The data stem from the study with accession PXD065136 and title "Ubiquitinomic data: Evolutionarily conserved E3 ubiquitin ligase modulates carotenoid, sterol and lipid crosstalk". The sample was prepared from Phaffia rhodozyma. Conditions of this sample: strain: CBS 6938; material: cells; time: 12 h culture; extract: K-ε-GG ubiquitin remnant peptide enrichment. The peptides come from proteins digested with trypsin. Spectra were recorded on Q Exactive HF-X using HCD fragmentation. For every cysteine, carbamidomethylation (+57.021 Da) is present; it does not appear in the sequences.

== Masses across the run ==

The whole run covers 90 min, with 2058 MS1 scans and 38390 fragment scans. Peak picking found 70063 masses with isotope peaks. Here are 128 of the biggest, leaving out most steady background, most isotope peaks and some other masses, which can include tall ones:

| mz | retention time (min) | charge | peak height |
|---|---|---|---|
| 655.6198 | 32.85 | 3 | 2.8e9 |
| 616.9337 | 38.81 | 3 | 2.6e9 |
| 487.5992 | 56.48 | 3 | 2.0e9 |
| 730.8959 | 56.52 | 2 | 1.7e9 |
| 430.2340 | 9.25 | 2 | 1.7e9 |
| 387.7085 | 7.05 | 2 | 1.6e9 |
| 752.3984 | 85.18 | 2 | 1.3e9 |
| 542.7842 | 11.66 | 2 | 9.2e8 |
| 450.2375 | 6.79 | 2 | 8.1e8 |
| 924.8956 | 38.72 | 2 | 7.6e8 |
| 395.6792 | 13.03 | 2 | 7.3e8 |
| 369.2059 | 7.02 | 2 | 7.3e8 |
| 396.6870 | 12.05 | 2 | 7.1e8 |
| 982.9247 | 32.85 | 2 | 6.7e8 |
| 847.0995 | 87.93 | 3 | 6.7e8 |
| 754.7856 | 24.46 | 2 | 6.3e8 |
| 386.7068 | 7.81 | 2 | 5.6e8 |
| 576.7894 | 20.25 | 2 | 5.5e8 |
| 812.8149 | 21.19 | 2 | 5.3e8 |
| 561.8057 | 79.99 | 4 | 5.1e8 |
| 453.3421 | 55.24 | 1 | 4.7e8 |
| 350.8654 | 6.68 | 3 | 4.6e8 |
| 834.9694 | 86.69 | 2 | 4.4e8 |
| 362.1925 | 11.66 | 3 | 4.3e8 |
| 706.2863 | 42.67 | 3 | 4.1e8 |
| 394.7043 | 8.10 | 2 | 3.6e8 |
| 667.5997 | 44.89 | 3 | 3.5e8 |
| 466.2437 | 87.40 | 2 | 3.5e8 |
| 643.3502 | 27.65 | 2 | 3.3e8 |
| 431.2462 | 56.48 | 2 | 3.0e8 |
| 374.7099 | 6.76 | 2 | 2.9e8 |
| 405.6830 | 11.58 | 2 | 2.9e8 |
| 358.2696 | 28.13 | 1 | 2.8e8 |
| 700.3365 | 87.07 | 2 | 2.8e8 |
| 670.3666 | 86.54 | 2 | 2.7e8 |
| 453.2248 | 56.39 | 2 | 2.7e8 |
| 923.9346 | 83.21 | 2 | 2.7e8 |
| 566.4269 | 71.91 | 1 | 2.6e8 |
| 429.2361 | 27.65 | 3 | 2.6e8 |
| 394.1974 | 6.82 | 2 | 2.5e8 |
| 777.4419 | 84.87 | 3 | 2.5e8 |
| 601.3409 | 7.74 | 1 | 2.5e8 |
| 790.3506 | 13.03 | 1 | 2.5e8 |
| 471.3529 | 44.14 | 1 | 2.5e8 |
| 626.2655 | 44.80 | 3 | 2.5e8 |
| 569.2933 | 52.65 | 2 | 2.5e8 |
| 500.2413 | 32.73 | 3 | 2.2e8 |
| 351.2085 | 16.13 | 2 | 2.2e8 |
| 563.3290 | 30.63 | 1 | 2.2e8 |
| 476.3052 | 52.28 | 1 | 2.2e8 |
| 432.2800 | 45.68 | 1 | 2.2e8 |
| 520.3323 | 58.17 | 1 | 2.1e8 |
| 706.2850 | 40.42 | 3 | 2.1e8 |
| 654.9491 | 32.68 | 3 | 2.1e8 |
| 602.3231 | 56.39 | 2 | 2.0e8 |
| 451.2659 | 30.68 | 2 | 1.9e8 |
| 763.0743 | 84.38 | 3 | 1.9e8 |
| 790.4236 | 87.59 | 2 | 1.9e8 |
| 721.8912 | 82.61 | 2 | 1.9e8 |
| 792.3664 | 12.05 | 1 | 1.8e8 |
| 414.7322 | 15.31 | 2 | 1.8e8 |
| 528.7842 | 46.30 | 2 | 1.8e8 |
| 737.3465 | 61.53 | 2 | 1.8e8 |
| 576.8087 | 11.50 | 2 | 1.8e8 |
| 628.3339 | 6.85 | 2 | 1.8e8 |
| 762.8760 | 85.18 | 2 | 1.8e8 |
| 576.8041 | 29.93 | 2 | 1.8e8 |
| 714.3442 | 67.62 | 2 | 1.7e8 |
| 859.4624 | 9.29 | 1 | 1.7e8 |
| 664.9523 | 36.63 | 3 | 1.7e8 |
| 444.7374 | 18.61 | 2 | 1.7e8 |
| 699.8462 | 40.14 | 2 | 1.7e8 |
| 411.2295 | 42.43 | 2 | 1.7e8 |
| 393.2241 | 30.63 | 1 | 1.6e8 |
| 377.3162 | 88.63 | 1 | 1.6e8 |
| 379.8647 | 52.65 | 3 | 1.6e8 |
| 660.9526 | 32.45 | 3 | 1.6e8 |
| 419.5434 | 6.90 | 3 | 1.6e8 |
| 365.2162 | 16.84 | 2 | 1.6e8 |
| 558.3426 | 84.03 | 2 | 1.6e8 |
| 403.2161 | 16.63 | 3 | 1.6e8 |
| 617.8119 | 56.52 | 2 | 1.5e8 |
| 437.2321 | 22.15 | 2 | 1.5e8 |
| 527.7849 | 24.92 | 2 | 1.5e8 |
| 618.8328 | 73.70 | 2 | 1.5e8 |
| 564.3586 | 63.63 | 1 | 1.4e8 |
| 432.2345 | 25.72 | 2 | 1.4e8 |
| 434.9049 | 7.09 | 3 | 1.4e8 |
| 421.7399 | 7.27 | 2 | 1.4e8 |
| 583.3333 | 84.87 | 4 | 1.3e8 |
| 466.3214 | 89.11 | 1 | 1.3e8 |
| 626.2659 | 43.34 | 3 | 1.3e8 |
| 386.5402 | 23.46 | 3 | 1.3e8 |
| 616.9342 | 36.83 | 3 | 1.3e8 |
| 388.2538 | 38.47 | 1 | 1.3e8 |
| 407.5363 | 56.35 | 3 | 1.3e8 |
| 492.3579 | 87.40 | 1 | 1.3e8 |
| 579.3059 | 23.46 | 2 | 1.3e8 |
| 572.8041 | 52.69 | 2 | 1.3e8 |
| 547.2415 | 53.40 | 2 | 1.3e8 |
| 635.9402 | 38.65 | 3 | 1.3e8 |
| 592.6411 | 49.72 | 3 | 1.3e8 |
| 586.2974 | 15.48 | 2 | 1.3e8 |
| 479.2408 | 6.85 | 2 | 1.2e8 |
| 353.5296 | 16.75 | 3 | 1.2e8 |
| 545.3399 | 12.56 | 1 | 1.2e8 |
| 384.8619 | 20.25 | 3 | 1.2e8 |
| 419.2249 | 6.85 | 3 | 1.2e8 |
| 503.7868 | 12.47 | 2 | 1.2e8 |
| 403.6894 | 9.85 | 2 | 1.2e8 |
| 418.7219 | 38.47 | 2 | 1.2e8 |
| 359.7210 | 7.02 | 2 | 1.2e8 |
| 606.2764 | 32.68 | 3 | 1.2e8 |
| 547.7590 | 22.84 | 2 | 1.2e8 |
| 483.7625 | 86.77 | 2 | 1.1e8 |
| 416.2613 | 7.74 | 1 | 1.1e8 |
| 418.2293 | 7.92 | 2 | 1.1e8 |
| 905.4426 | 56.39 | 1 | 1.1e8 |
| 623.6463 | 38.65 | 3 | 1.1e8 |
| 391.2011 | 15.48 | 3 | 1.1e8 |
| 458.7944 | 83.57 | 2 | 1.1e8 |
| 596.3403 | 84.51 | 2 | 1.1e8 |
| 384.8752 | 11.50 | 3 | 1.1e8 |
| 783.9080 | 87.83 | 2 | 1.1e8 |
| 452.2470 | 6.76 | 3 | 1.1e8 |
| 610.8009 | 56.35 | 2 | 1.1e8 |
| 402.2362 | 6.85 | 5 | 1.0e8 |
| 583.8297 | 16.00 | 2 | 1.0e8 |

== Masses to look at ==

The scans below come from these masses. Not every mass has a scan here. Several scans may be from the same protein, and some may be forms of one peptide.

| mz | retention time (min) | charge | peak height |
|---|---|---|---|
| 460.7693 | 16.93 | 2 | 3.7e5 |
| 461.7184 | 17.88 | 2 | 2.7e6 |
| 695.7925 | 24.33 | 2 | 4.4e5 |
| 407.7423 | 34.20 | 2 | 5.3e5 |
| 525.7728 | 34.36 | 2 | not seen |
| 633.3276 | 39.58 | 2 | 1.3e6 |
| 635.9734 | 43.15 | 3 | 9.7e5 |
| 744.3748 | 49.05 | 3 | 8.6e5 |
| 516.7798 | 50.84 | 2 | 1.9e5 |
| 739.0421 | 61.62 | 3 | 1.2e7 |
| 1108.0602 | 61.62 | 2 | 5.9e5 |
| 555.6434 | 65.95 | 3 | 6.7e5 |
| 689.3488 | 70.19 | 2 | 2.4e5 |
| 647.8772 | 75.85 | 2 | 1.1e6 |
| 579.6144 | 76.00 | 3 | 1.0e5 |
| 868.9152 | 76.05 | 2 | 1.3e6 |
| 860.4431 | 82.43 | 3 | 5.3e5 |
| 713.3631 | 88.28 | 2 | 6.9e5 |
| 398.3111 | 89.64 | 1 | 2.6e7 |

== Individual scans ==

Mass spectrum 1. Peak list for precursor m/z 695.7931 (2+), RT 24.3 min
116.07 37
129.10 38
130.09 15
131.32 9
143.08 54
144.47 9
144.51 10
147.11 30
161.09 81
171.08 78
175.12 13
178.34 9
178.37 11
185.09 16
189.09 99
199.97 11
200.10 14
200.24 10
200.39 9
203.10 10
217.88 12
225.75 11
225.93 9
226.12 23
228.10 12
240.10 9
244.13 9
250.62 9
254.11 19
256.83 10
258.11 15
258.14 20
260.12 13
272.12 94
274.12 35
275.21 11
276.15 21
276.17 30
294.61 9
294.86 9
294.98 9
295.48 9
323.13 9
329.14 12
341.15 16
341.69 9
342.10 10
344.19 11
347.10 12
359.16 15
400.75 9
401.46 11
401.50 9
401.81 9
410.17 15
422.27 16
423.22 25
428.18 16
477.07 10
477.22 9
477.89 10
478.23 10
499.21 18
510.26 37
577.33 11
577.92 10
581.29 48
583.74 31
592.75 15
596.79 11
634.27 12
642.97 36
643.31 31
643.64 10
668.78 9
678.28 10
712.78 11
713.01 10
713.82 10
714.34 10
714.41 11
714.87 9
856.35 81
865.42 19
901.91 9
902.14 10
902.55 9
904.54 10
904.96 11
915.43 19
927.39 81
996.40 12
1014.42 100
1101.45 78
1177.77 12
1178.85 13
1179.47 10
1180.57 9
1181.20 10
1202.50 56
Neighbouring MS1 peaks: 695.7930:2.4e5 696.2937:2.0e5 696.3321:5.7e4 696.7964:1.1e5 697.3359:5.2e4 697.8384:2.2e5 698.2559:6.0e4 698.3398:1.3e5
Ranking:
- STTSSACDASFEK (0.99)
From: Diphosphomevalonate decarboxylase (A0A0F7SN57, Phaffia rhodozyma)
Peak labels: y1-H2O+ 129.10, y1-NH3+ 130.09, y1+ 147.11, a2+ 161.09, b2-H2O+ 171.08, internal-TT-H2O 185.09, b2+ 189.09, internal-TT 203.10, y2-H2O+ 258.14, b3-H2O+ 272.12, y2+ 276.15, internal-ACD 347.10, b4-H2O+ 359.16, y3+ 423.22, y4+ 510.26, y5+ 581.29, y11-H2O++ 592.75, y7+ 856.35, y8+ 927.39, y9-H2O+ 996.40, y9+ 1014.42, y10+ 1101.45, y11+ 1202.50

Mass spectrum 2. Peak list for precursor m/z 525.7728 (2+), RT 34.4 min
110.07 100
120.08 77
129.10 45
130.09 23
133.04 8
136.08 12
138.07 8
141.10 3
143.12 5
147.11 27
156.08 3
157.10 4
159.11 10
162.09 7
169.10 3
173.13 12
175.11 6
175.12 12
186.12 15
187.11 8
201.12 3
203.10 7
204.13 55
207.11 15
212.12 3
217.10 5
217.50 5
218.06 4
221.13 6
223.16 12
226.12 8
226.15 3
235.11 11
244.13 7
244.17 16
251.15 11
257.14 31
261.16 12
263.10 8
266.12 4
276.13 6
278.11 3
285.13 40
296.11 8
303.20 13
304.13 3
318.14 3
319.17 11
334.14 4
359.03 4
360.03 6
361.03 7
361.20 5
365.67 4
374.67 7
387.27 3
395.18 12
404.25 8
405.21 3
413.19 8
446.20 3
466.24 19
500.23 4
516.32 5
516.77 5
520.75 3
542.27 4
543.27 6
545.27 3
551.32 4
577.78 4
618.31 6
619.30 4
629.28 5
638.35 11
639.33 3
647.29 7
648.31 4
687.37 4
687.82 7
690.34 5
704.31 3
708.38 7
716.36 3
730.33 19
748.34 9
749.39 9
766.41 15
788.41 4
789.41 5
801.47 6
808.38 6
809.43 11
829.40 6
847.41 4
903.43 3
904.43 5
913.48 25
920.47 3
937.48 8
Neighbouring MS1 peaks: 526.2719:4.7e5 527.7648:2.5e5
Ranking:
- HFQSFTVGK (0.99)
From: Immunoglobulin-like fold (A0A0F7SLN1, Phaffia rhodozyma)
Peak labels: imm(H) 110.07, imm(F) 120.08, y1-H2O+ 129.10, y1-NH3+ 130.09, y1+ 147.11, internal-VG 157.10, internal-TV-CO 173.13, y2-H2O+ 186.12, y2-NH3+ 187.11, internal-TV 201.12, y2+ 204.13, internal-SF-CO 207.11, internal-SF-H2O 217.10, internal-SF 235.11, a2+ 257.14, internal-FQ 276.13, b2+ 285.13, y3+ 303.20, b6-H2O++ 365.67, b6++ 374.67, b3-H2O+ 395.18, y4+ 404.25, internal-FTVG 405.21, b3+ 413.19, b4+ 500.23, parent-H2O++ 516.77, y5+ 551.32, a5+ 619.30, b5-H2O+ 629.28, y6+ 638.35, b5+ 647.29, b6-H2O+ 730.33, b6+ 748.34, y7-NH3+ 749.39, y7+ 766.41, b7-H2O+ 829.40, b7+ 847.41, b8+ 904.43, y8+ 913.48

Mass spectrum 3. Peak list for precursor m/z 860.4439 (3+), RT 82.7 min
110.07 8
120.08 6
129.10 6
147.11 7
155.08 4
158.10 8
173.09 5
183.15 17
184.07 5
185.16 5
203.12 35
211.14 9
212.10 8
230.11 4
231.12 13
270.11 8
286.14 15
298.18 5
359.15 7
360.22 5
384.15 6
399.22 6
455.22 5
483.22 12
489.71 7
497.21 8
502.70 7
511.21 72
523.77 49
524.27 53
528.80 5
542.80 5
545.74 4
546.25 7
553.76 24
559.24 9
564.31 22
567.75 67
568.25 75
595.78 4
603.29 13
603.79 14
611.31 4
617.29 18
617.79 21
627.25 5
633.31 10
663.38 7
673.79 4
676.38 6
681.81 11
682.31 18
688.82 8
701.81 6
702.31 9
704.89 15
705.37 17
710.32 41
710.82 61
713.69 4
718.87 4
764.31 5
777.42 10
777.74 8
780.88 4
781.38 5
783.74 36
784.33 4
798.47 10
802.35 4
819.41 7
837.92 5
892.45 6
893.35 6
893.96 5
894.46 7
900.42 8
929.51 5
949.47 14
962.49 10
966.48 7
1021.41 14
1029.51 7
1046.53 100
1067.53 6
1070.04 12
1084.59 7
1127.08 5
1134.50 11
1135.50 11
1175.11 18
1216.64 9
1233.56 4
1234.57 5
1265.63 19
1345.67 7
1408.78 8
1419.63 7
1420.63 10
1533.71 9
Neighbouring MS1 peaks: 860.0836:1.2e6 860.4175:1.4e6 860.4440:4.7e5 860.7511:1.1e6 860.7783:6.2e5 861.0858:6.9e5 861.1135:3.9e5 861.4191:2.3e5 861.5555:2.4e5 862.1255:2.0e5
Ranking:
- MVPISQHLLGTHPTTFNPTAFNR (0.90)
From: Immunoglobulin-like fold (A0A0F7SLN1, Phaffia rhodozyma)
Peak labels: imm(H) 110.07, imm(F) 120.08, a2+ 203.12, b2+ 231.12, y11++ 633.31, y6+ 705.37, y14++ 780.88, y14++ isotope 781.38, y21+++ 783.74, y7+ 819.41, y16++ 893.96, y16++ isotope 894.46, y17++ 962.49, y8+ 966.48, y9+ 1067.53, y19++ 1070.04, y21++ 1175.11, y11+ 1265.63

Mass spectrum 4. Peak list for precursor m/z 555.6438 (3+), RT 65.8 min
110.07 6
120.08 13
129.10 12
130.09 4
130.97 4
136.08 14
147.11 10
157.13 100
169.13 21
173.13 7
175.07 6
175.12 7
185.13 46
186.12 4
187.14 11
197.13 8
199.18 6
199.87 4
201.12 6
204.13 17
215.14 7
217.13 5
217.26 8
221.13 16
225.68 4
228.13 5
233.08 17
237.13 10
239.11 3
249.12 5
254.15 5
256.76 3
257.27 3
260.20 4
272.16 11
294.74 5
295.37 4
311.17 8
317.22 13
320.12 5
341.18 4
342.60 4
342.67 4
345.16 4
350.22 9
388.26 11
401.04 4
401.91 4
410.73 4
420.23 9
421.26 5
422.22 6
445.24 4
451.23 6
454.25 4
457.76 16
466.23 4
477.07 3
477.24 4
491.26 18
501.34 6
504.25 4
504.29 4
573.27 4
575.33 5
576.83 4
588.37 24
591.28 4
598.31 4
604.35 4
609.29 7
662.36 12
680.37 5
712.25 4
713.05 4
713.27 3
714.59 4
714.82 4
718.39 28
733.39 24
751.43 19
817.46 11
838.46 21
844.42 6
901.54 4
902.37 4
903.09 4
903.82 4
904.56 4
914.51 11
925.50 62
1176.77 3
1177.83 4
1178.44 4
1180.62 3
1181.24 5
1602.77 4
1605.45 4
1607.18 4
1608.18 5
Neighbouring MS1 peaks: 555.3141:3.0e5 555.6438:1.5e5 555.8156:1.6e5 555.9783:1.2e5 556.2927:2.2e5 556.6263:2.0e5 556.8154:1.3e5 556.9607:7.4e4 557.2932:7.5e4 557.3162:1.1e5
Ranking:
- VHIATASAPVNIACIK (0.99)
From: Diphosphomevalonate decarboxylase (A0A0F7SN57, Phaffia rhodozyma)
Peak labels: imm(H) 110.07, y1-H2O+ 129.10, y1-NH3+ 130.09, y1+ 147.11, b2+ 237.13, y2+ 260.20, internal-PVN 311.17, internal-IAC 345.16, b3+ 350.22, y3+ 420.23, b4+ 421.26, y8++ 457.76, y4+ 491.26, b5-H2O+ 504.29, b6-H2O+ 575.33, y5+ 604.35, b7-H2O+ 662.36, b7+ 680.37, y6+ 718.39, b8-H2O+ 733.39, y7+ 817.46, y8+ 914.51
Likely interfering peptide: ALSSYSLALGK [z=2] - b2+ 185.13, y2+ 204.13, b3+ 272.16, y3+ 317.22, y4+ 388.26, y5+ 501.34, y6+ 588.37, b6+ 609.29, y8+ 838.46, y9+ 925.50

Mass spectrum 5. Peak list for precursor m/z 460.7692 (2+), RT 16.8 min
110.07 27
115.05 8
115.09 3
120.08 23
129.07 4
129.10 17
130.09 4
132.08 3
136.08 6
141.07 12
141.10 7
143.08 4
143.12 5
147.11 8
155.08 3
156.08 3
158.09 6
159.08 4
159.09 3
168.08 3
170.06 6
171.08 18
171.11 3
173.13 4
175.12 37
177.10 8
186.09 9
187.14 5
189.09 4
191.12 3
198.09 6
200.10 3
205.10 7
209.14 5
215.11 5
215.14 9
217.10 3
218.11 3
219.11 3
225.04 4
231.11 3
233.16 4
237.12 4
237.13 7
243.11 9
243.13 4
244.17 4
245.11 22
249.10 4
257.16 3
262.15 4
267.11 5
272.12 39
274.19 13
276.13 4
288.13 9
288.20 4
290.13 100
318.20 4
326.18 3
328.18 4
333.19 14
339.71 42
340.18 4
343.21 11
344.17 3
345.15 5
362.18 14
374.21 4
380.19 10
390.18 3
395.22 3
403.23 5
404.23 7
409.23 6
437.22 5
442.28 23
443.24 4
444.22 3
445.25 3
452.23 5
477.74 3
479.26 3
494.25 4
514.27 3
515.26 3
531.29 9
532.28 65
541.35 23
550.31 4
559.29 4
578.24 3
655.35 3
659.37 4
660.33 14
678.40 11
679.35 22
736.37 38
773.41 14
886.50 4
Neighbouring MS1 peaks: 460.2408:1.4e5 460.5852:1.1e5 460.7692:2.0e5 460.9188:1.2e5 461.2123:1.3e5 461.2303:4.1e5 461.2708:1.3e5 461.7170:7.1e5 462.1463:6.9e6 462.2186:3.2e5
Ranking:
- IEHVVPAR (0.99)
From: Diphosphomevalonate decarboxylase (A0A0F7SN57, Phaffia rhodozyma)
Peak labels: imm(H) 110.07, y1-NH3+ 158.09, y1+ 175.12, a2+ 215.14, b2+ 243.13, y3-NH3+ 326.18, y6++ 339.71, y3+ 343.21, b3-H2O+ 362.18, b3+ 380.19, y7-H2O++ 395.22, y7++ 404.23, y4+ 442.28, b4+ 479.26, y5+ 541.35, y6+ 678.40
Likely interfering peptide: GGAGFAQASR [z=2] - b2+ 115.05, b3+ 186.09, b4+ 243.11, y2+ 262.15, y3+ 333.19, b5+ 390.18, y5+ 532.28, y6+ 679.35, y7+ 736.37

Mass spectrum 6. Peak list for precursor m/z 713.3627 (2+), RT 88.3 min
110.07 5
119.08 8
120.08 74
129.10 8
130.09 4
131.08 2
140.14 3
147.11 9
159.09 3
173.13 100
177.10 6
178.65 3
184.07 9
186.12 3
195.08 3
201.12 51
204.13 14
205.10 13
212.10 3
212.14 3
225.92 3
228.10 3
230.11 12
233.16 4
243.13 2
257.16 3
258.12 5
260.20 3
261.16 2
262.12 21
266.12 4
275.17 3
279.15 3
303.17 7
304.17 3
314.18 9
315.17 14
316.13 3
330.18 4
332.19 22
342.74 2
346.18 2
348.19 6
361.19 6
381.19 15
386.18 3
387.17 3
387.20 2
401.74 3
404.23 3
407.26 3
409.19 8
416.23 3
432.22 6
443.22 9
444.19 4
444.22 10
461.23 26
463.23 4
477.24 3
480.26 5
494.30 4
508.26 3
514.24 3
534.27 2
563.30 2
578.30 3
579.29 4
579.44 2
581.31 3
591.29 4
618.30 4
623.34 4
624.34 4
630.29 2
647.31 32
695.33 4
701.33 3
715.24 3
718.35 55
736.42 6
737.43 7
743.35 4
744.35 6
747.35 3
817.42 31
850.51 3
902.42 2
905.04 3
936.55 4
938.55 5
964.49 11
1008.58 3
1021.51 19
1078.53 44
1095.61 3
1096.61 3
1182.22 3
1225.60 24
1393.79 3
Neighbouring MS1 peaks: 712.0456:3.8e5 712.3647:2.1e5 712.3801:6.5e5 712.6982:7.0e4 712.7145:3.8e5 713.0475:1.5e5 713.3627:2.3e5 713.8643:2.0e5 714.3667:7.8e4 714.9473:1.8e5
Ranking:
- SLFGGFVAWEQGK (0.99)
From: Diphosphomevalonate decarboxylase (A0A0F7SN57, Phaffia rhodozyma)
Peak labels: imm(F) 120.08, y1-H2O+ 129.10, y1-NH3+ 130.09, y1+ 147.11, imm(W) 159.09, a2+ 173.13, internal-FG-CO 177.10, y2-H2O+ 186.12, b2+ 201.12, y2+ 204.13, internal-FG 205.10, internal-LF-CO 233.16, internal-AW 258.12, internal-LF 261.16, internal-FGG 262.12, internal-GFV 304.17, y3-H2O+ 314.18, y3-NH3+ 315.17, internal-WE 316.13, b3-H2O+ 330.18, y3+ 332.19, b3+ 348.19, internal-GGFV 361.19, internal-AWE 387.17, b4-H2O+ 387.20, internal-FGGF 409.19, y4-H2O+ 443.22, internal-WEQ 444.19, b5-H2O+ 444.22, y4+ 461.23, b6-H2O+ 591.29, y5-NH3+ 630.29, y5+ 647.31, y6-NH3+ 701.33, y6+ 718.35, y7+ 817.42, y8+ 964.49, y9+ 1021.51, y10+ 1078.53, y11+ 1225.60

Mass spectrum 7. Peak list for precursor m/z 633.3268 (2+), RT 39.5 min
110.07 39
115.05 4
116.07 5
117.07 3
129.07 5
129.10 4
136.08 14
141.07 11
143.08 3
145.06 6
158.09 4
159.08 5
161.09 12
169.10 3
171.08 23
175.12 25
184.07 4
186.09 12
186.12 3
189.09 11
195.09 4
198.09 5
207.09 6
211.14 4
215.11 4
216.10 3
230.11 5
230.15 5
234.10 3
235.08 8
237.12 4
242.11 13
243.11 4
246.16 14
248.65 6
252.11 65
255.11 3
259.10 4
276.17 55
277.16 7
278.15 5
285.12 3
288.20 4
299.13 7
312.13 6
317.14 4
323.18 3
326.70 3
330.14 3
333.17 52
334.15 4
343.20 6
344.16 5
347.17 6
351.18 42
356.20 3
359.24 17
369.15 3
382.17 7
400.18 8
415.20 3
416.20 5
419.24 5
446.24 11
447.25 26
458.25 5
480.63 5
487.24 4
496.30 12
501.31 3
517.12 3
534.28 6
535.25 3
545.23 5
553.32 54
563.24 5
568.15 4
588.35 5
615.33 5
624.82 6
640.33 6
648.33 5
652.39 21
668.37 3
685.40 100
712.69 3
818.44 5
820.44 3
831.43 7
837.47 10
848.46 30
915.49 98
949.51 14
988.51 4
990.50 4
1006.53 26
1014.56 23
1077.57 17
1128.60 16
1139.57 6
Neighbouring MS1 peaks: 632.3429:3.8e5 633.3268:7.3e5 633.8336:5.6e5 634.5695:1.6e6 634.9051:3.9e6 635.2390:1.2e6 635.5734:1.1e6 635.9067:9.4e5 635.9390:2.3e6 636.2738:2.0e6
Ranking:
- TSAGTYPSNVIR (0.99)
From: Immunoglobulin-like fold (A0A0F7SLN1, Phaffia rhodozyma)
Peak labels: imm(Y) 136.08, y1-NH3+ 158.09, a2+ 161.09, b2-H2O+ 171.08, y1+ 175.12, b2+ 189.09, internal-SAG-H2O 198.09, internal-SAG 216.10, internal-AGT 230.11, b3-H2O+ 242.11, y2+ 288.20, b4-H2O+ 299.13, b4+ 317.14, y6++ 343.20, b5-H2O+ 400.18, y4+ 501.31, b6-H2O+ 563.24, y5+ 588.35, parent-NH3++ 624.82, y6-NH3+ 668.37, y6+ 685.40, y7-NH3+ 831.43, y7+ 848.46, y8+ 949.51, y9-H2O+ 988.51, y9+ 1006.53, y10+ 1077.57

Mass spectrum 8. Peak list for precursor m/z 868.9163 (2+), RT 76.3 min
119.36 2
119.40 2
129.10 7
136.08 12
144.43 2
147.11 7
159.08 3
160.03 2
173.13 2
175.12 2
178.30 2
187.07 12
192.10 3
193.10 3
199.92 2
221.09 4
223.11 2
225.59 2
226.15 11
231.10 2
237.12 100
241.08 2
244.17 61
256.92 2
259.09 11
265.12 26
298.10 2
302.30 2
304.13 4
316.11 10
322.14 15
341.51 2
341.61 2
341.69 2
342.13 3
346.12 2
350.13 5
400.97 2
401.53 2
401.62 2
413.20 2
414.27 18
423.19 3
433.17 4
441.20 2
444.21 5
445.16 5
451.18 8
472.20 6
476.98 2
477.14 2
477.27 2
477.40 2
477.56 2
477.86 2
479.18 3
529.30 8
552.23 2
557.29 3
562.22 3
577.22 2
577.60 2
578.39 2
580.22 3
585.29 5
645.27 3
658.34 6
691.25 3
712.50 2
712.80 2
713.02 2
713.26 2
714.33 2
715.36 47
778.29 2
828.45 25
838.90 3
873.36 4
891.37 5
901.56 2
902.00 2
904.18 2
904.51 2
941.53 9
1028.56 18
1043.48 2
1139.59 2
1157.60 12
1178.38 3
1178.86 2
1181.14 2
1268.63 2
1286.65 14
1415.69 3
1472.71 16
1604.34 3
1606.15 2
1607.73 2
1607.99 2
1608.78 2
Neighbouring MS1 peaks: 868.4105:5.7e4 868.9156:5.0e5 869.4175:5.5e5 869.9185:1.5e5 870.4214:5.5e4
Ranking:
- TYGEEESLIGEDGLPK (0.99)
From: Diphosphomevalonate decarboxylase (A0A0F7SN57, Phaffia rhodozyma)
Peak labels: y1-H2O+ 129.10, imm(Y) 136.08, y1+ 147.11, internal-GE-CO 159.08, internal-GE 187.07, internal-YG-CO 193.10, internal-YG 221.09, y2-H2O+ 226.15, internal-EE-CO 231.10, a2+ 237.12, internal-EE-H2O 241.08, y2+ 244.17, internal-EE 259.09, b2+ 265.12, internal-GEE-H2O 298.10, b3-H2O+ 304.13, internal-GEE 316.11, b3+ 322.14, internal-EES 346.12, internal-YGE 350.13, y4+ 414.27, a4+ 423.19, b4-H2O+ 433.17, internal-GEEE 445.16, b4+ 451.18, internal-YGEE 479.18, y5+ 529.30, a5+ 552.23, b5-H2O+ 562.22, b5+ 580.22, y6+ 658.34, b6-H2O+ 691.25, y7+ 715.36, b7-H2O+ 778.29, y8+ 828.45, b8-H2O+ 891.37, y9+ 941.53, y10+ 1028.56, y11-H2O+ 1139.59, y11+ 1157.60, y12-H2O+ 1268.63, y12+ 1286.65, y13+ 1415.69, y14+ 1472.71

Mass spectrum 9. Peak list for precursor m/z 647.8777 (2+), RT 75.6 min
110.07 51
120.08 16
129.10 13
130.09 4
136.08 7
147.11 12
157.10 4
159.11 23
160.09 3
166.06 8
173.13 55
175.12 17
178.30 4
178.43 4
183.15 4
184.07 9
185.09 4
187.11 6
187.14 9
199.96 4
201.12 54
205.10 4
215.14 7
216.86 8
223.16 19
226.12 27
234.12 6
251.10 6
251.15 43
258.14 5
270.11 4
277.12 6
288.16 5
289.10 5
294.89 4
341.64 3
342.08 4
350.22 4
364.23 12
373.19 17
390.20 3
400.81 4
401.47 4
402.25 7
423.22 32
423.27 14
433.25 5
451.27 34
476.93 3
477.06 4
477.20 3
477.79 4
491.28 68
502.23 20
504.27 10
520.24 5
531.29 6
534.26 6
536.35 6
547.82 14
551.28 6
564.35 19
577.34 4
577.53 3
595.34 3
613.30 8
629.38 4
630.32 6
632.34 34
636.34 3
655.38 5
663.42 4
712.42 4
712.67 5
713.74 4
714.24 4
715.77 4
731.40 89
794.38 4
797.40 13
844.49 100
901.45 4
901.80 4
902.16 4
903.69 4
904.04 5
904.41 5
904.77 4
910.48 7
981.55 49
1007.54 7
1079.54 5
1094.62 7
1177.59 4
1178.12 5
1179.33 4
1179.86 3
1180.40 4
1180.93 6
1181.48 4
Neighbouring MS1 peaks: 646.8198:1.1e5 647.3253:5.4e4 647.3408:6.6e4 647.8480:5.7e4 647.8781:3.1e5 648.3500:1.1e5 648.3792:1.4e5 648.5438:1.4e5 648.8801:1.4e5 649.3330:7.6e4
Ranking:
- SIIHLVTELNR (0.99)
From: Diphosphomevalonate decarboxylase (A0A0F7SN57, Phaffia rhodozyma)
Peak labels: imm(H) 110.07, a2+ 173.13, y1+ 175.12, b2+ 201.12, internal-IH-CO 223.16, internal-IH 251.15, internal-HLV 350.22, internal-IIH 364.23, y3+ 402.25, a4+ 423.27, b4-H2O+ 433.25, b4+ 451.27, y8++ 491.28, y4+ 531.29, a5+ 536.35, y9++ 547.82, b5+ 564.35, y5+ 632.34, b6+ 663.42, y6+ 731.40, y7+ 844.49, y8+ 981.55
Likely interfering peptide: TVSPLSDSITFK [z=2] - y1+ 147.11, b3+ 288.16, y5+ 595.34, y7+ 797.40, y9+ 1007.54

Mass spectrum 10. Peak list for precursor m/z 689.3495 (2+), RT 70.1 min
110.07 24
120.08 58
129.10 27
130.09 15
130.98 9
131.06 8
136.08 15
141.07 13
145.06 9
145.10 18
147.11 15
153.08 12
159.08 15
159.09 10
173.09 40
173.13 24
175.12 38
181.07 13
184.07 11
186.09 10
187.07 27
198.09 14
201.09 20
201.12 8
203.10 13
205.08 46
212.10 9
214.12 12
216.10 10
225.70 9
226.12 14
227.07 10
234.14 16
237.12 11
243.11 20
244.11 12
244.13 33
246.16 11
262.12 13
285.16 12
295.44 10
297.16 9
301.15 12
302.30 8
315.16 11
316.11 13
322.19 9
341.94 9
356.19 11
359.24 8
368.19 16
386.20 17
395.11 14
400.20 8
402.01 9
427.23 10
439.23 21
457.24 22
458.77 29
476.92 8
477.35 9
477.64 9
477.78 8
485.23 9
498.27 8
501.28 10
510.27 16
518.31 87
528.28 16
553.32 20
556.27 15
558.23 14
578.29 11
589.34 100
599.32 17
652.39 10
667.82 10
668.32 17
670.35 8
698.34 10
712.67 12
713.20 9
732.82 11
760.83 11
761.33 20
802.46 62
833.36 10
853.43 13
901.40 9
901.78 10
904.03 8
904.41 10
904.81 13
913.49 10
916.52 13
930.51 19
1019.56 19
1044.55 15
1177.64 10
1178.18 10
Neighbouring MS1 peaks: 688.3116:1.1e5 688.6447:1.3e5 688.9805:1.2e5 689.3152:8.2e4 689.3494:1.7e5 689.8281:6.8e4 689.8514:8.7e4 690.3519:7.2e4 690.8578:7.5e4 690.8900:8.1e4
Ranking:
- EGFNQNVAPVFR (0.99)
From: Diphosphomevalonate decarboxylase (A0A0F7SN57, Phaffia rhodozyma)
Peak labels: imm(F) 120.08, a2+ 159.08, y1+ 175.12, b2+ 187.07, internal-NVA 285.16, y2+ 322.19, y4-NH3+ 501.28, y4+ 518.31, b5-H2O+ 558.23, y5+ 589.34, y7+ 802.46, y8-NH3+ 913.49, y8+ 930.51, y9+ 1044.55

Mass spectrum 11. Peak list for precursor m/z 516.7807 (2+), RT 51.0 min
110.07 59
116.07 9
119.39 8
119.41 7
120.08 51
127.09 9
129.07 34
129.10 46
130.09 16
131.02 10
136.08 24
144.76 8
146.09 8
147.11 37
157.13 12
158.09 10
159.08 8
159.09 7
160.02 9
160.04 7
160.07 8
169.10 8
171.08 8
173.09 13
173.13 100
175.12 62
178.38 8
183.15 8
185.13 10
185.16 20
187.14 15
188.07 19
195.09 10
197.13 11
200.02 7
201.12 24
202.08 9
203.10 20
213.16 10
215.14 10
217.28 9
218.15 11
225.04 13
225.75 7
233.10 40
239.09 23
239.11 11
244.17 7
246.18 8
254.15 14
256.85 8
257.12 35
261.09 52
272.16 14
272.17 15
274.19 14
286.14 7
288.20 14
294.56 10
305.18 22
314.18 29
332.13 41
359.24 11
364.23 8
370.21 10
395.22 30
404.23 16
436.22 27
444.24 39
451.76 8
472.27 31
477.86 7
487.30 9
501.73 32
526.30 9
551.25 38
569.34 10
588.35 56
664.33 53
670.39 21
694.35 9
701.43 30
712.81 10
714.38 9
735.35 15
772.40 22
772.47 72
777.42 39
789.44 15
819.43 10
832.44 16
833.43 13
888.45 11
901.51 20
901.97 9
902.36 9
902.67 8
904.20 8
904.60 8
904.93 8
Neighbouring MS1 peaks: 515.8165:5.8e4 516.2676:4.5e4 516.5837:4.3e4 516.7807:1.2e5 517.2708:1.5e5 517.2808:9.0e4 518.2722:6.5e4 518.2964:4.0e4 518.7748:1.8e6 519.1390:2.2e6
Ranking:
- MEAITQAIR (0.99)
From: Diphosphomevalonate decarboxylase (A0A0F7SN57, Phaffia rhodozyma)
Peak labels: y1-NH3+ 158.09, y1+ 175.12, a2+ 233.10, b2+ 261.09, y2+ 288.20, b3+ 332.13, y3+ 359.24, y4+ 487.30, y5+ 588.35, y6+ 701.43, y7+ 772.47, y8+ 901.51

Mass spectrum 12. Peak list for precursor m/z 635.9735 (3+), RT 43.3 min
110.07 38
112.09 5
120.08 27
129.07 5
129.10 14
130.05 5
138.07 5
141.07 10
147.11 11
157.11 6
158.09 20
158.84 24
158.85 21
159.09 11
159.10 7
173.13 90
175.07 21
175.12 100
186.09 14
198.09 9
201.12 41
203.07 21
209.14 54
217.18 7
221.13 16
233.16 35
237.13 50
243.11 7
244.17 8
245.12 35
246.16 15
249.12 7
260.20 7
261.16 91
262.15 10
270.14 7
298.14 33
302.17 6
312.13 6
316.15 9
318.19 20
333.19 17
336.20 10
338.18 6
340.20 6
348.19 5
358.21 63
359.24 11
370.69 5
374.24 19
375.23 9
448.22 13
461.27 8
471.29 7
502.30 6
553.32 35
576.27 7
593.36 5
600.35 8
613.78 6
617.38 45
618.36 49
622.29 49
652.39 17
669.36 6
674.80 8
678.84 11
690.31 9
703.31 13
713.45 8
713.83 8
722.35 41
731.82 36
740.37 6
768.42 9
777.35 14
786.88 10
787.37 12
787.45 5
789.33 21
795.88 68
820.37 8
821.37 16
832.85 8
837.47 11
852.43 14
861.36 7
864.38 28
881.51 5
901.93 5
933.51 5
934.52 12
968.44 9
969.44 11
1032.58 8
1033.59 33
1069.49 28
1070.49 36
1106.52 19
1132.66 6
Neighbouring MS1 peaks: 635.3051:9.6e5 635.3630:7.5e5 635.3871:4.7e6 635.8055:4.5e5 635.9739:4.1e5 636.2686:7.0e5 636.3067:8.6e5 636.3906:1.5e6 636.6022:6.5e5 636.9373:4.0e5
Ranking:
- DSLFSLHK[+114.0429]SSNQDSAR (0.99)
From: Uncharacterized protein (A0A0F7ST87, Phaffia rhodozyma)
Peak labels: imm(H) 110.07, imm(R-NH3) 112.09, imm(F) 120.08, y1-H2O+ 157.11, y1-NH3+ 158.09, a2+ 175.07, y1+ 175.12, b2+ 203.07, y2+ 246.16, b3-H2O+ 298.14, b3+ 316.15, y3+ 333.19, internal-SLH 338.18, internal-SLF 348.19, y4+ 448.22, internal-LFSL 461.27, y5+ 576.27, y10-NH3++ 613.78, y10++ 622.29, y11++ 678.84, y6+ 690.31, y12-NH3++ 713.83, y12++ 722.35, y7+ 777.35, y13-H2O++ 786.88, y13++ 795.88, y14++ 852.43, y8+ 864.38, y9+ 1106.52
Likely interfering peptide: HVVFGQVIQNK [z=2] - y1+ 147.11, b2+ 237.13, b3+ 336.20, y4+ 502.30, y8+ 933.51, y9+ 1032.58

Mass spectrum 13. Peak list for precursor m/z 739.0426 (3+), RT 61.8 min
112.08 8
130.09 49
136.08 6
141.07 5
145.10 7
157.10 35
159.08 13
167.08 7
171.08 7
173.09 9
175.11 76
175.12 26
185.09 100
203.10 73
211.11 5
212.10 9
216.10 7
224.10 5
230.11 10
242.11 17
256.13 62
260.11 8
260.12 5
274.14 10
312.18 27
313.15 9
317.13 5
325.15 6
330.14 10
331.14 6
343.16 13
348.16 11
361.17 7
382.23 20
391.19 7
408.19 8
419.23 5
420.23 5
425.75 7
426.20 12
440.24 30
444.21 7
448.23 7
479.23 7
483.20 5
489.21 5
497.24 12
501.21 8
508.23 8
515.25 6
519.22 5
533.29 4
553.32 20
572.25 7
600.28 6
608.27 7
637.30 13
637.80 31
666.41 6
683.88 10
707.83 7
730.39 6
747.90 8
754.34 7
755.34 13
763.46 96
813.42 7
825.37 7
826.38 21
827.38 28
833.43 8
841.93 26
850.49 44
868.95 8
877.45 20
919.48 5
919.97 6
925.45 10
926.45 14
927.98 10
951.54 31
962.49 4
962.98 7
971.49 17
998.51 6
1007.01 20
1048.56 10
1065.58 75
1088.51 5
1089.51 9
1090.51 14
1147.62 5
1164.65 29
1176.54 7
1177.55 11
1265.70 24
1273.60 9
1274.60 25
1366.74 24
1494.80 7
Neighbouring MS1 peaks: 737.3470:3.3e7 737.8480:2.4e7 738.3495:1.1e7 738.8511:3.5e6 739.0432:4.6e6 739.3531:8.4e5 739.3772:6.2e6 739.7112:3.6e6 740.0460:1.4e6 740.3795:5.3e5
Ranking:
- TTASTAGMQTTVNTSPLLQHR (0.99)
From: Diphosphomevalonate decarboxylase (A0A0F7SN57, Phaffia rhodozyma)
Peak labels: internal-AS-H2O 141.07, internal-TA-CO 145.10, internal-AS 159.08, internal-TA 173.09, a2+ 175.11, y1+ 175.12, b2-H2O+ 185.09, b2+ 203.10, internal-QT-H2O 212.10, internal-NT 216.10, internal-QT 230.11, internal-TAS-H2O 242.11, b3-H2O+ 256.13, internal-MQ 260.11, internal-TAS 260.12, b3+ 274.14, y2+ 312.18, internal-GMQ 317.13, b4-H2O+ 343.16, b4+ 361.17, y6++ 382.23, y7++ 425.75, y3+ 440.24, b5-H2O+ 444.21, b6-H2O+ 515.25, y9++ 533.29, y4+ 553.32, y5+ 666.41, y12++ 683.88, y13++ 747.90, y6+ 763.46, y14++ 813.42, y15++ 841.93, y7+ 850.49, y16-NH3++ 868.95, y16++ 877.45, y17++ 927.98, y8+ 951.54, y18-H2O++ 962.49, y18-NH3++ 962.98, y18++ 971.49, y19++ 1007.01, y9-NH3+ 1048.56, y9+ 1065.58, y10-NH3+ 1147.62, y10+ 1164.65, y11+ 1265.70, y12+ 1366.74, y13+ 1494.80

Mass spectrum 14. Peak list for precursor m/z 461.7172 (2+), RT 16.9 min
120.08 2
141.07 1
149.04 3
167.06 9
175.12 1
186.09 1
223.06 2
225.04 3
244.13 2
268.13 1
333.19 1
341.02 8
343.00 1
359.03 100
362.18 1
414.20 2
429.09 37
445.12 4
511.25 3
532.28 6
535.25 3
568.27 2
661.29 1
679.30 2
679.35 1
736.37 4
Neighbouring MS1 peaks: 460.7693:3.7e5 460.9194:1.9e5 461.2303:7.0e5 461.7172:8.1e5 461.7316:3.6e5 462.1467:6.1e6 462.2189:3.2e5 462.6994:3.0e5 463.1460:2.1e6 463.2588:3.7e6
Ranking: unknown
A peptide near this m/z would explain some peaks: GGAGFAQASR [z=2] - y1+ 175.12, b3+ 186.09, y3+ 333.19, y5+ 532.28, y6+ 679.35, y7+ 736.37

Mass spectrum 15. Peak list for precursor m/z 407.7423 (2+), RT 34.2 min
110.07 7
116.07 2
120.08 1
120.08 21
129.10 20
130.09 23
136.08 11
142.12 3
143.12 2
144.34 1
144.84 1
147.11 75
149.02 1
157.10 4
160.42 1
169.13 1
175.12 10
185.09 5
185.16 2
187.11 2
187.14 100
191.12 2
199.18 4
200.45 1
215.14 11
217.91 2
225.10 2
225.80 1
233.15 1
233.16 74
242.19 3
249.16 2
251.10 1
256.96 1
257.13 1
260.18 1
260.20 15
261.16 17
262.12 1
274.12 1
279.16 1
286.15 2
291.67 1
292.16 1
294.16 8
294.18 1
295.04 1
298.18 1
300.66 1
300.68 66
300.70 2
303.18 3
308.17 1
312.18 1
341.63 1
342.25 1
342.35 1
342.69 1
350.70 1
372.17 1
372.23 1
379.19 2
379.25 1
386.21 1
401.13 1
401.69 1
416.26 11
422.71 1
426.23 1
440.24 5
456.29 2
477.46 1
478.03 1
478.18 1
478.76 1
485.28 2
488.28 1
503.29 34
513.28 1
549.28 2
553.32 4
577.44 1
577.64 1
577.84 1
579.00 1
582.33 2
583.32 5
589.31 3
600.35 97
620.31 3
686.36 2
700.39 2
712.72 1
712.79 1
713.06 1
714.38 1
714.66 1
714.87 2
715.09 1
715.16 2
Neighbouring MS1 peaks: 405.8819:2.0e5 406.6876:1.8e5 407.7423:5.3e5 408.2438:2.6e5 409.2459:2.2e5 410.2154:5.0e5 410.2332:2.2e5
Ranking: unknown

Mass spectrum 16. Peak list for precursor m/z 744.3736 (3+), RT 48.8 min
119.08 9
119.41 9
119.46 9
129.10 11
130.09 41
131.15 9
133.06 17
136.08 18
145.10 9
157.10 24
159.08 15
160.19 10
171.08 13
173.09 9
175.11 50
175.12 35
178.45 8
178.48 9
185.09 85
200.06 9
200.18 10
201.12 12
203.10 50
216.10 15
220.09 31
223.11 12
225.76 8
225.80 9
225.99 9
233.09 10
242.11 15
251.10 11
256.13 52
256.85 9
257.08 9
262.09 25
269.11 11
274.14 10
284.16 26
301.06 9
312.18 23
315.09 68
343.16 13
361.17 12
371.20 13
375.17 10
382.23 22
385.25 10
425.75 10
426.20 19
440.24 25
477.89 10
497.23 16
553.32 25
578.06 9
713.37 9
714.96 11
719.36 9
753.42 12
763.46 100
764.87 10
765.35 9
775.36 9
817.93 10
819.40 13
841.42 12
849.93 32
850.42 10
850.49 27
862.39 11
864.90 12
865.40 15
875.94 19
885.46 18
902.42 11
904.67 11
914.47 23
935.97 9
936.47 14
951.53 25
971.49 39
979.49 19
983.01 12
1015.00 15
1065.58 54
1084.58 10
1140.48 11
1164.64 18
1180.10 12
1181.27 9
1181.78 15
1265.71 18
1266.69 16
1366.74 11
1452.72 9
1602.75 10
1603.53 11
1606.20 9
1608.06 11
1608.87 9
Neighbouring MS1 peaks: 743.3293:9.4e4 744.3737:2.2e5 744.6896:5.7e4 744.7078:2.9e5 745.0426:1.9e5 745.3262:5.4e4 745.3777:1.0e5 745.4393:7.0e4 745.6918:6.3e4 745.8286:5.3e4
Relative to scan 13, this peptide measures about 15.99 Da heavier. Shared peaks include scan 13's y6++, y7+, y7++, y8+, y9+, y10+, y11+ and y12+. Shifted by that mass, divided by the ion's charge: that scan's y15++ to 849.93, y16++ to 885.46, y17++ to 935.97, y18++ to 979.49, y19++ to 1015.00.
Ranking:
- TTASTAGM[+15.9949]QTTVNTSPLLQHR (0.99)
From: Diphosphomevalonate decarboxylase (A0A0F7SN57, Phaffia rhodozyma)
Peak labels: internal-TA-CO 145.10, internal-AS 159.08, internal-TA 173.09, a2+ 175.11, y1+ 175.12, b2-H2O+ 185.09, internal-TV 201.12, b2+ 203.10, internal-NT 216.10, b3-H2O+ 256.13, b3+ 274.14, y2+ 312.18, b4-H2O+ 343.16, b4+ 361.17, y6++ 382.23, y7++ 425.75, y3+ 440.24, y4+ 553.32, y6+ 763.46, y15-CH4SO++ 817.93, y15-NH3++ 841.42, y15++ 849.93, y7+ 850.49, y16++ 885.46, b10-CH4SO+ 902.42, y17++ 935.97, y17++ isotope 936.47, y8+ 951.53, y18++ 979.49, y19-CH4SO++ 983.01, y19++ 1015.00, y9+ 1065.58, y10+ 1164.64, y11+ 1265.71, y12+ 1366.74

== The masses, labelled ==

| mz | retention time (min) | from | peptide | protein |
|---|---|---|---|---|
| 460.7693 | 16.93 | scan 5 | IEHVVPAR | Diphosphomevalonate decarboxylase (A0A0F7SN57) |
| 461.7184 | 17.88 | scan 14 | unknown | - |
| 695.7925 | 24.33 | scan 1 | STTSSACDASFEK | Diphosphomevalonate decarboxylase (A0A0F7SN57) |
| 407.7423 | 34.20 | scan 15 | unknown | - |
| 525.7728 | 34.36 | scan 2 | HFQSFTVGK | Immunoglobulin-like fold (A0A0F7SLN1) |
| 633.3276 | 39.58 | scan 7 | TSAGTYPSNVIR | Immunoglobulin-like fold (A0A0F7SLN1) |
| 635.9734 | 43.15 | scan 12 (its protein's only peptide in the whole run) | DSLFSLHK[+114.0429]SSNQDSAR | Uncharacterized protein (A0A0F7ST87) (rests on one peptide) |
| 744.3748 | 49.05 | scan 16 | TTASTAGM[+15.9949]QTTVNTSPLLQHR | Diphosphomevalonate decarboxylase (A0A0F7SN57) |
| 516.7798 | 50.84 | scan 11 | MEAITQAIR | Diphosphomevalonate decarboxylase (A0A0F7SN57) |
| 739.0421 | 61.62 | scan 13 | TTASTAGMQTTVNTSPLLQHR | Diphosphomevalonate decarboxylase (A0A0F7SN57) |
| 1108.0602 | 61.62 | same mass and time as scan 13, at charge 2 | TTASTAGMQTTVNTSPLLQHR | Diphosphomevalonate decarboxylase (A0A0F7SN57) |
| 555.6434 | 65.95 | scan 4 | VHIATASAPVNIACIK | Diphosphomevalonate decarboxylase (A0A0F7SN57) |
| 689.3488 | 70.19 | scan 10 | EGFNQNVAPVFR | Diphosphomevalonate decarboxylase (A0A0F7SN57) |
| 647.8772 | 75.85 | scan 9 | SIIHLVTELNR | Diphosphomevalonate decarboxylase (A0A0F7SN57) |
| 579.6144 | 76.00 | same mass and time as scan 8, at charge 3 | TYGEEESLIGEDGLPK | Diphosphomevalonate decarboxylase (A0A0F7SN57) |
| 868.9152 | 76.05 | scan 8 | TYGEEESLIGEDGLPK | Diphosphomevalonate decarboxylase (A0A0F7SN57) |
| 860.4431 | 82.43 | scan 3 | MVPISQHLLGTHPTTFNPTAFNR | Immunoglobulin-like fold (A0A0F7SLN1) |
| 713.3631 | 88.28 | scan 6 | SLFGGFVAWEQGK | Diphosphomevalonate decarboxylase (A0A0F7SN57) |
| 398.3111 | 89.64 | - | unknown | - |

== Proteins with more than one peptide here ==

- Scans 1, 4, 5, 6, 8, 9, 10, 11, 13 and 16: 9 peptides of Diphosphomevalonate decarboxylase (A0A0F7SN57, Phaffia rhodozyma). These scans cover residues 2-17, 45-57, 159-171, 205-242, 280-290, 353-364 and 382-397 of its 401 residues.
- Scans 2, 3 and 7: 3 peptides of Immunoglobulin-like fold (A0A0F7SLN1, Phaffia rhodozyma). These scans cover residues 7-15, 153-164 and 257-279 of its 685 residues.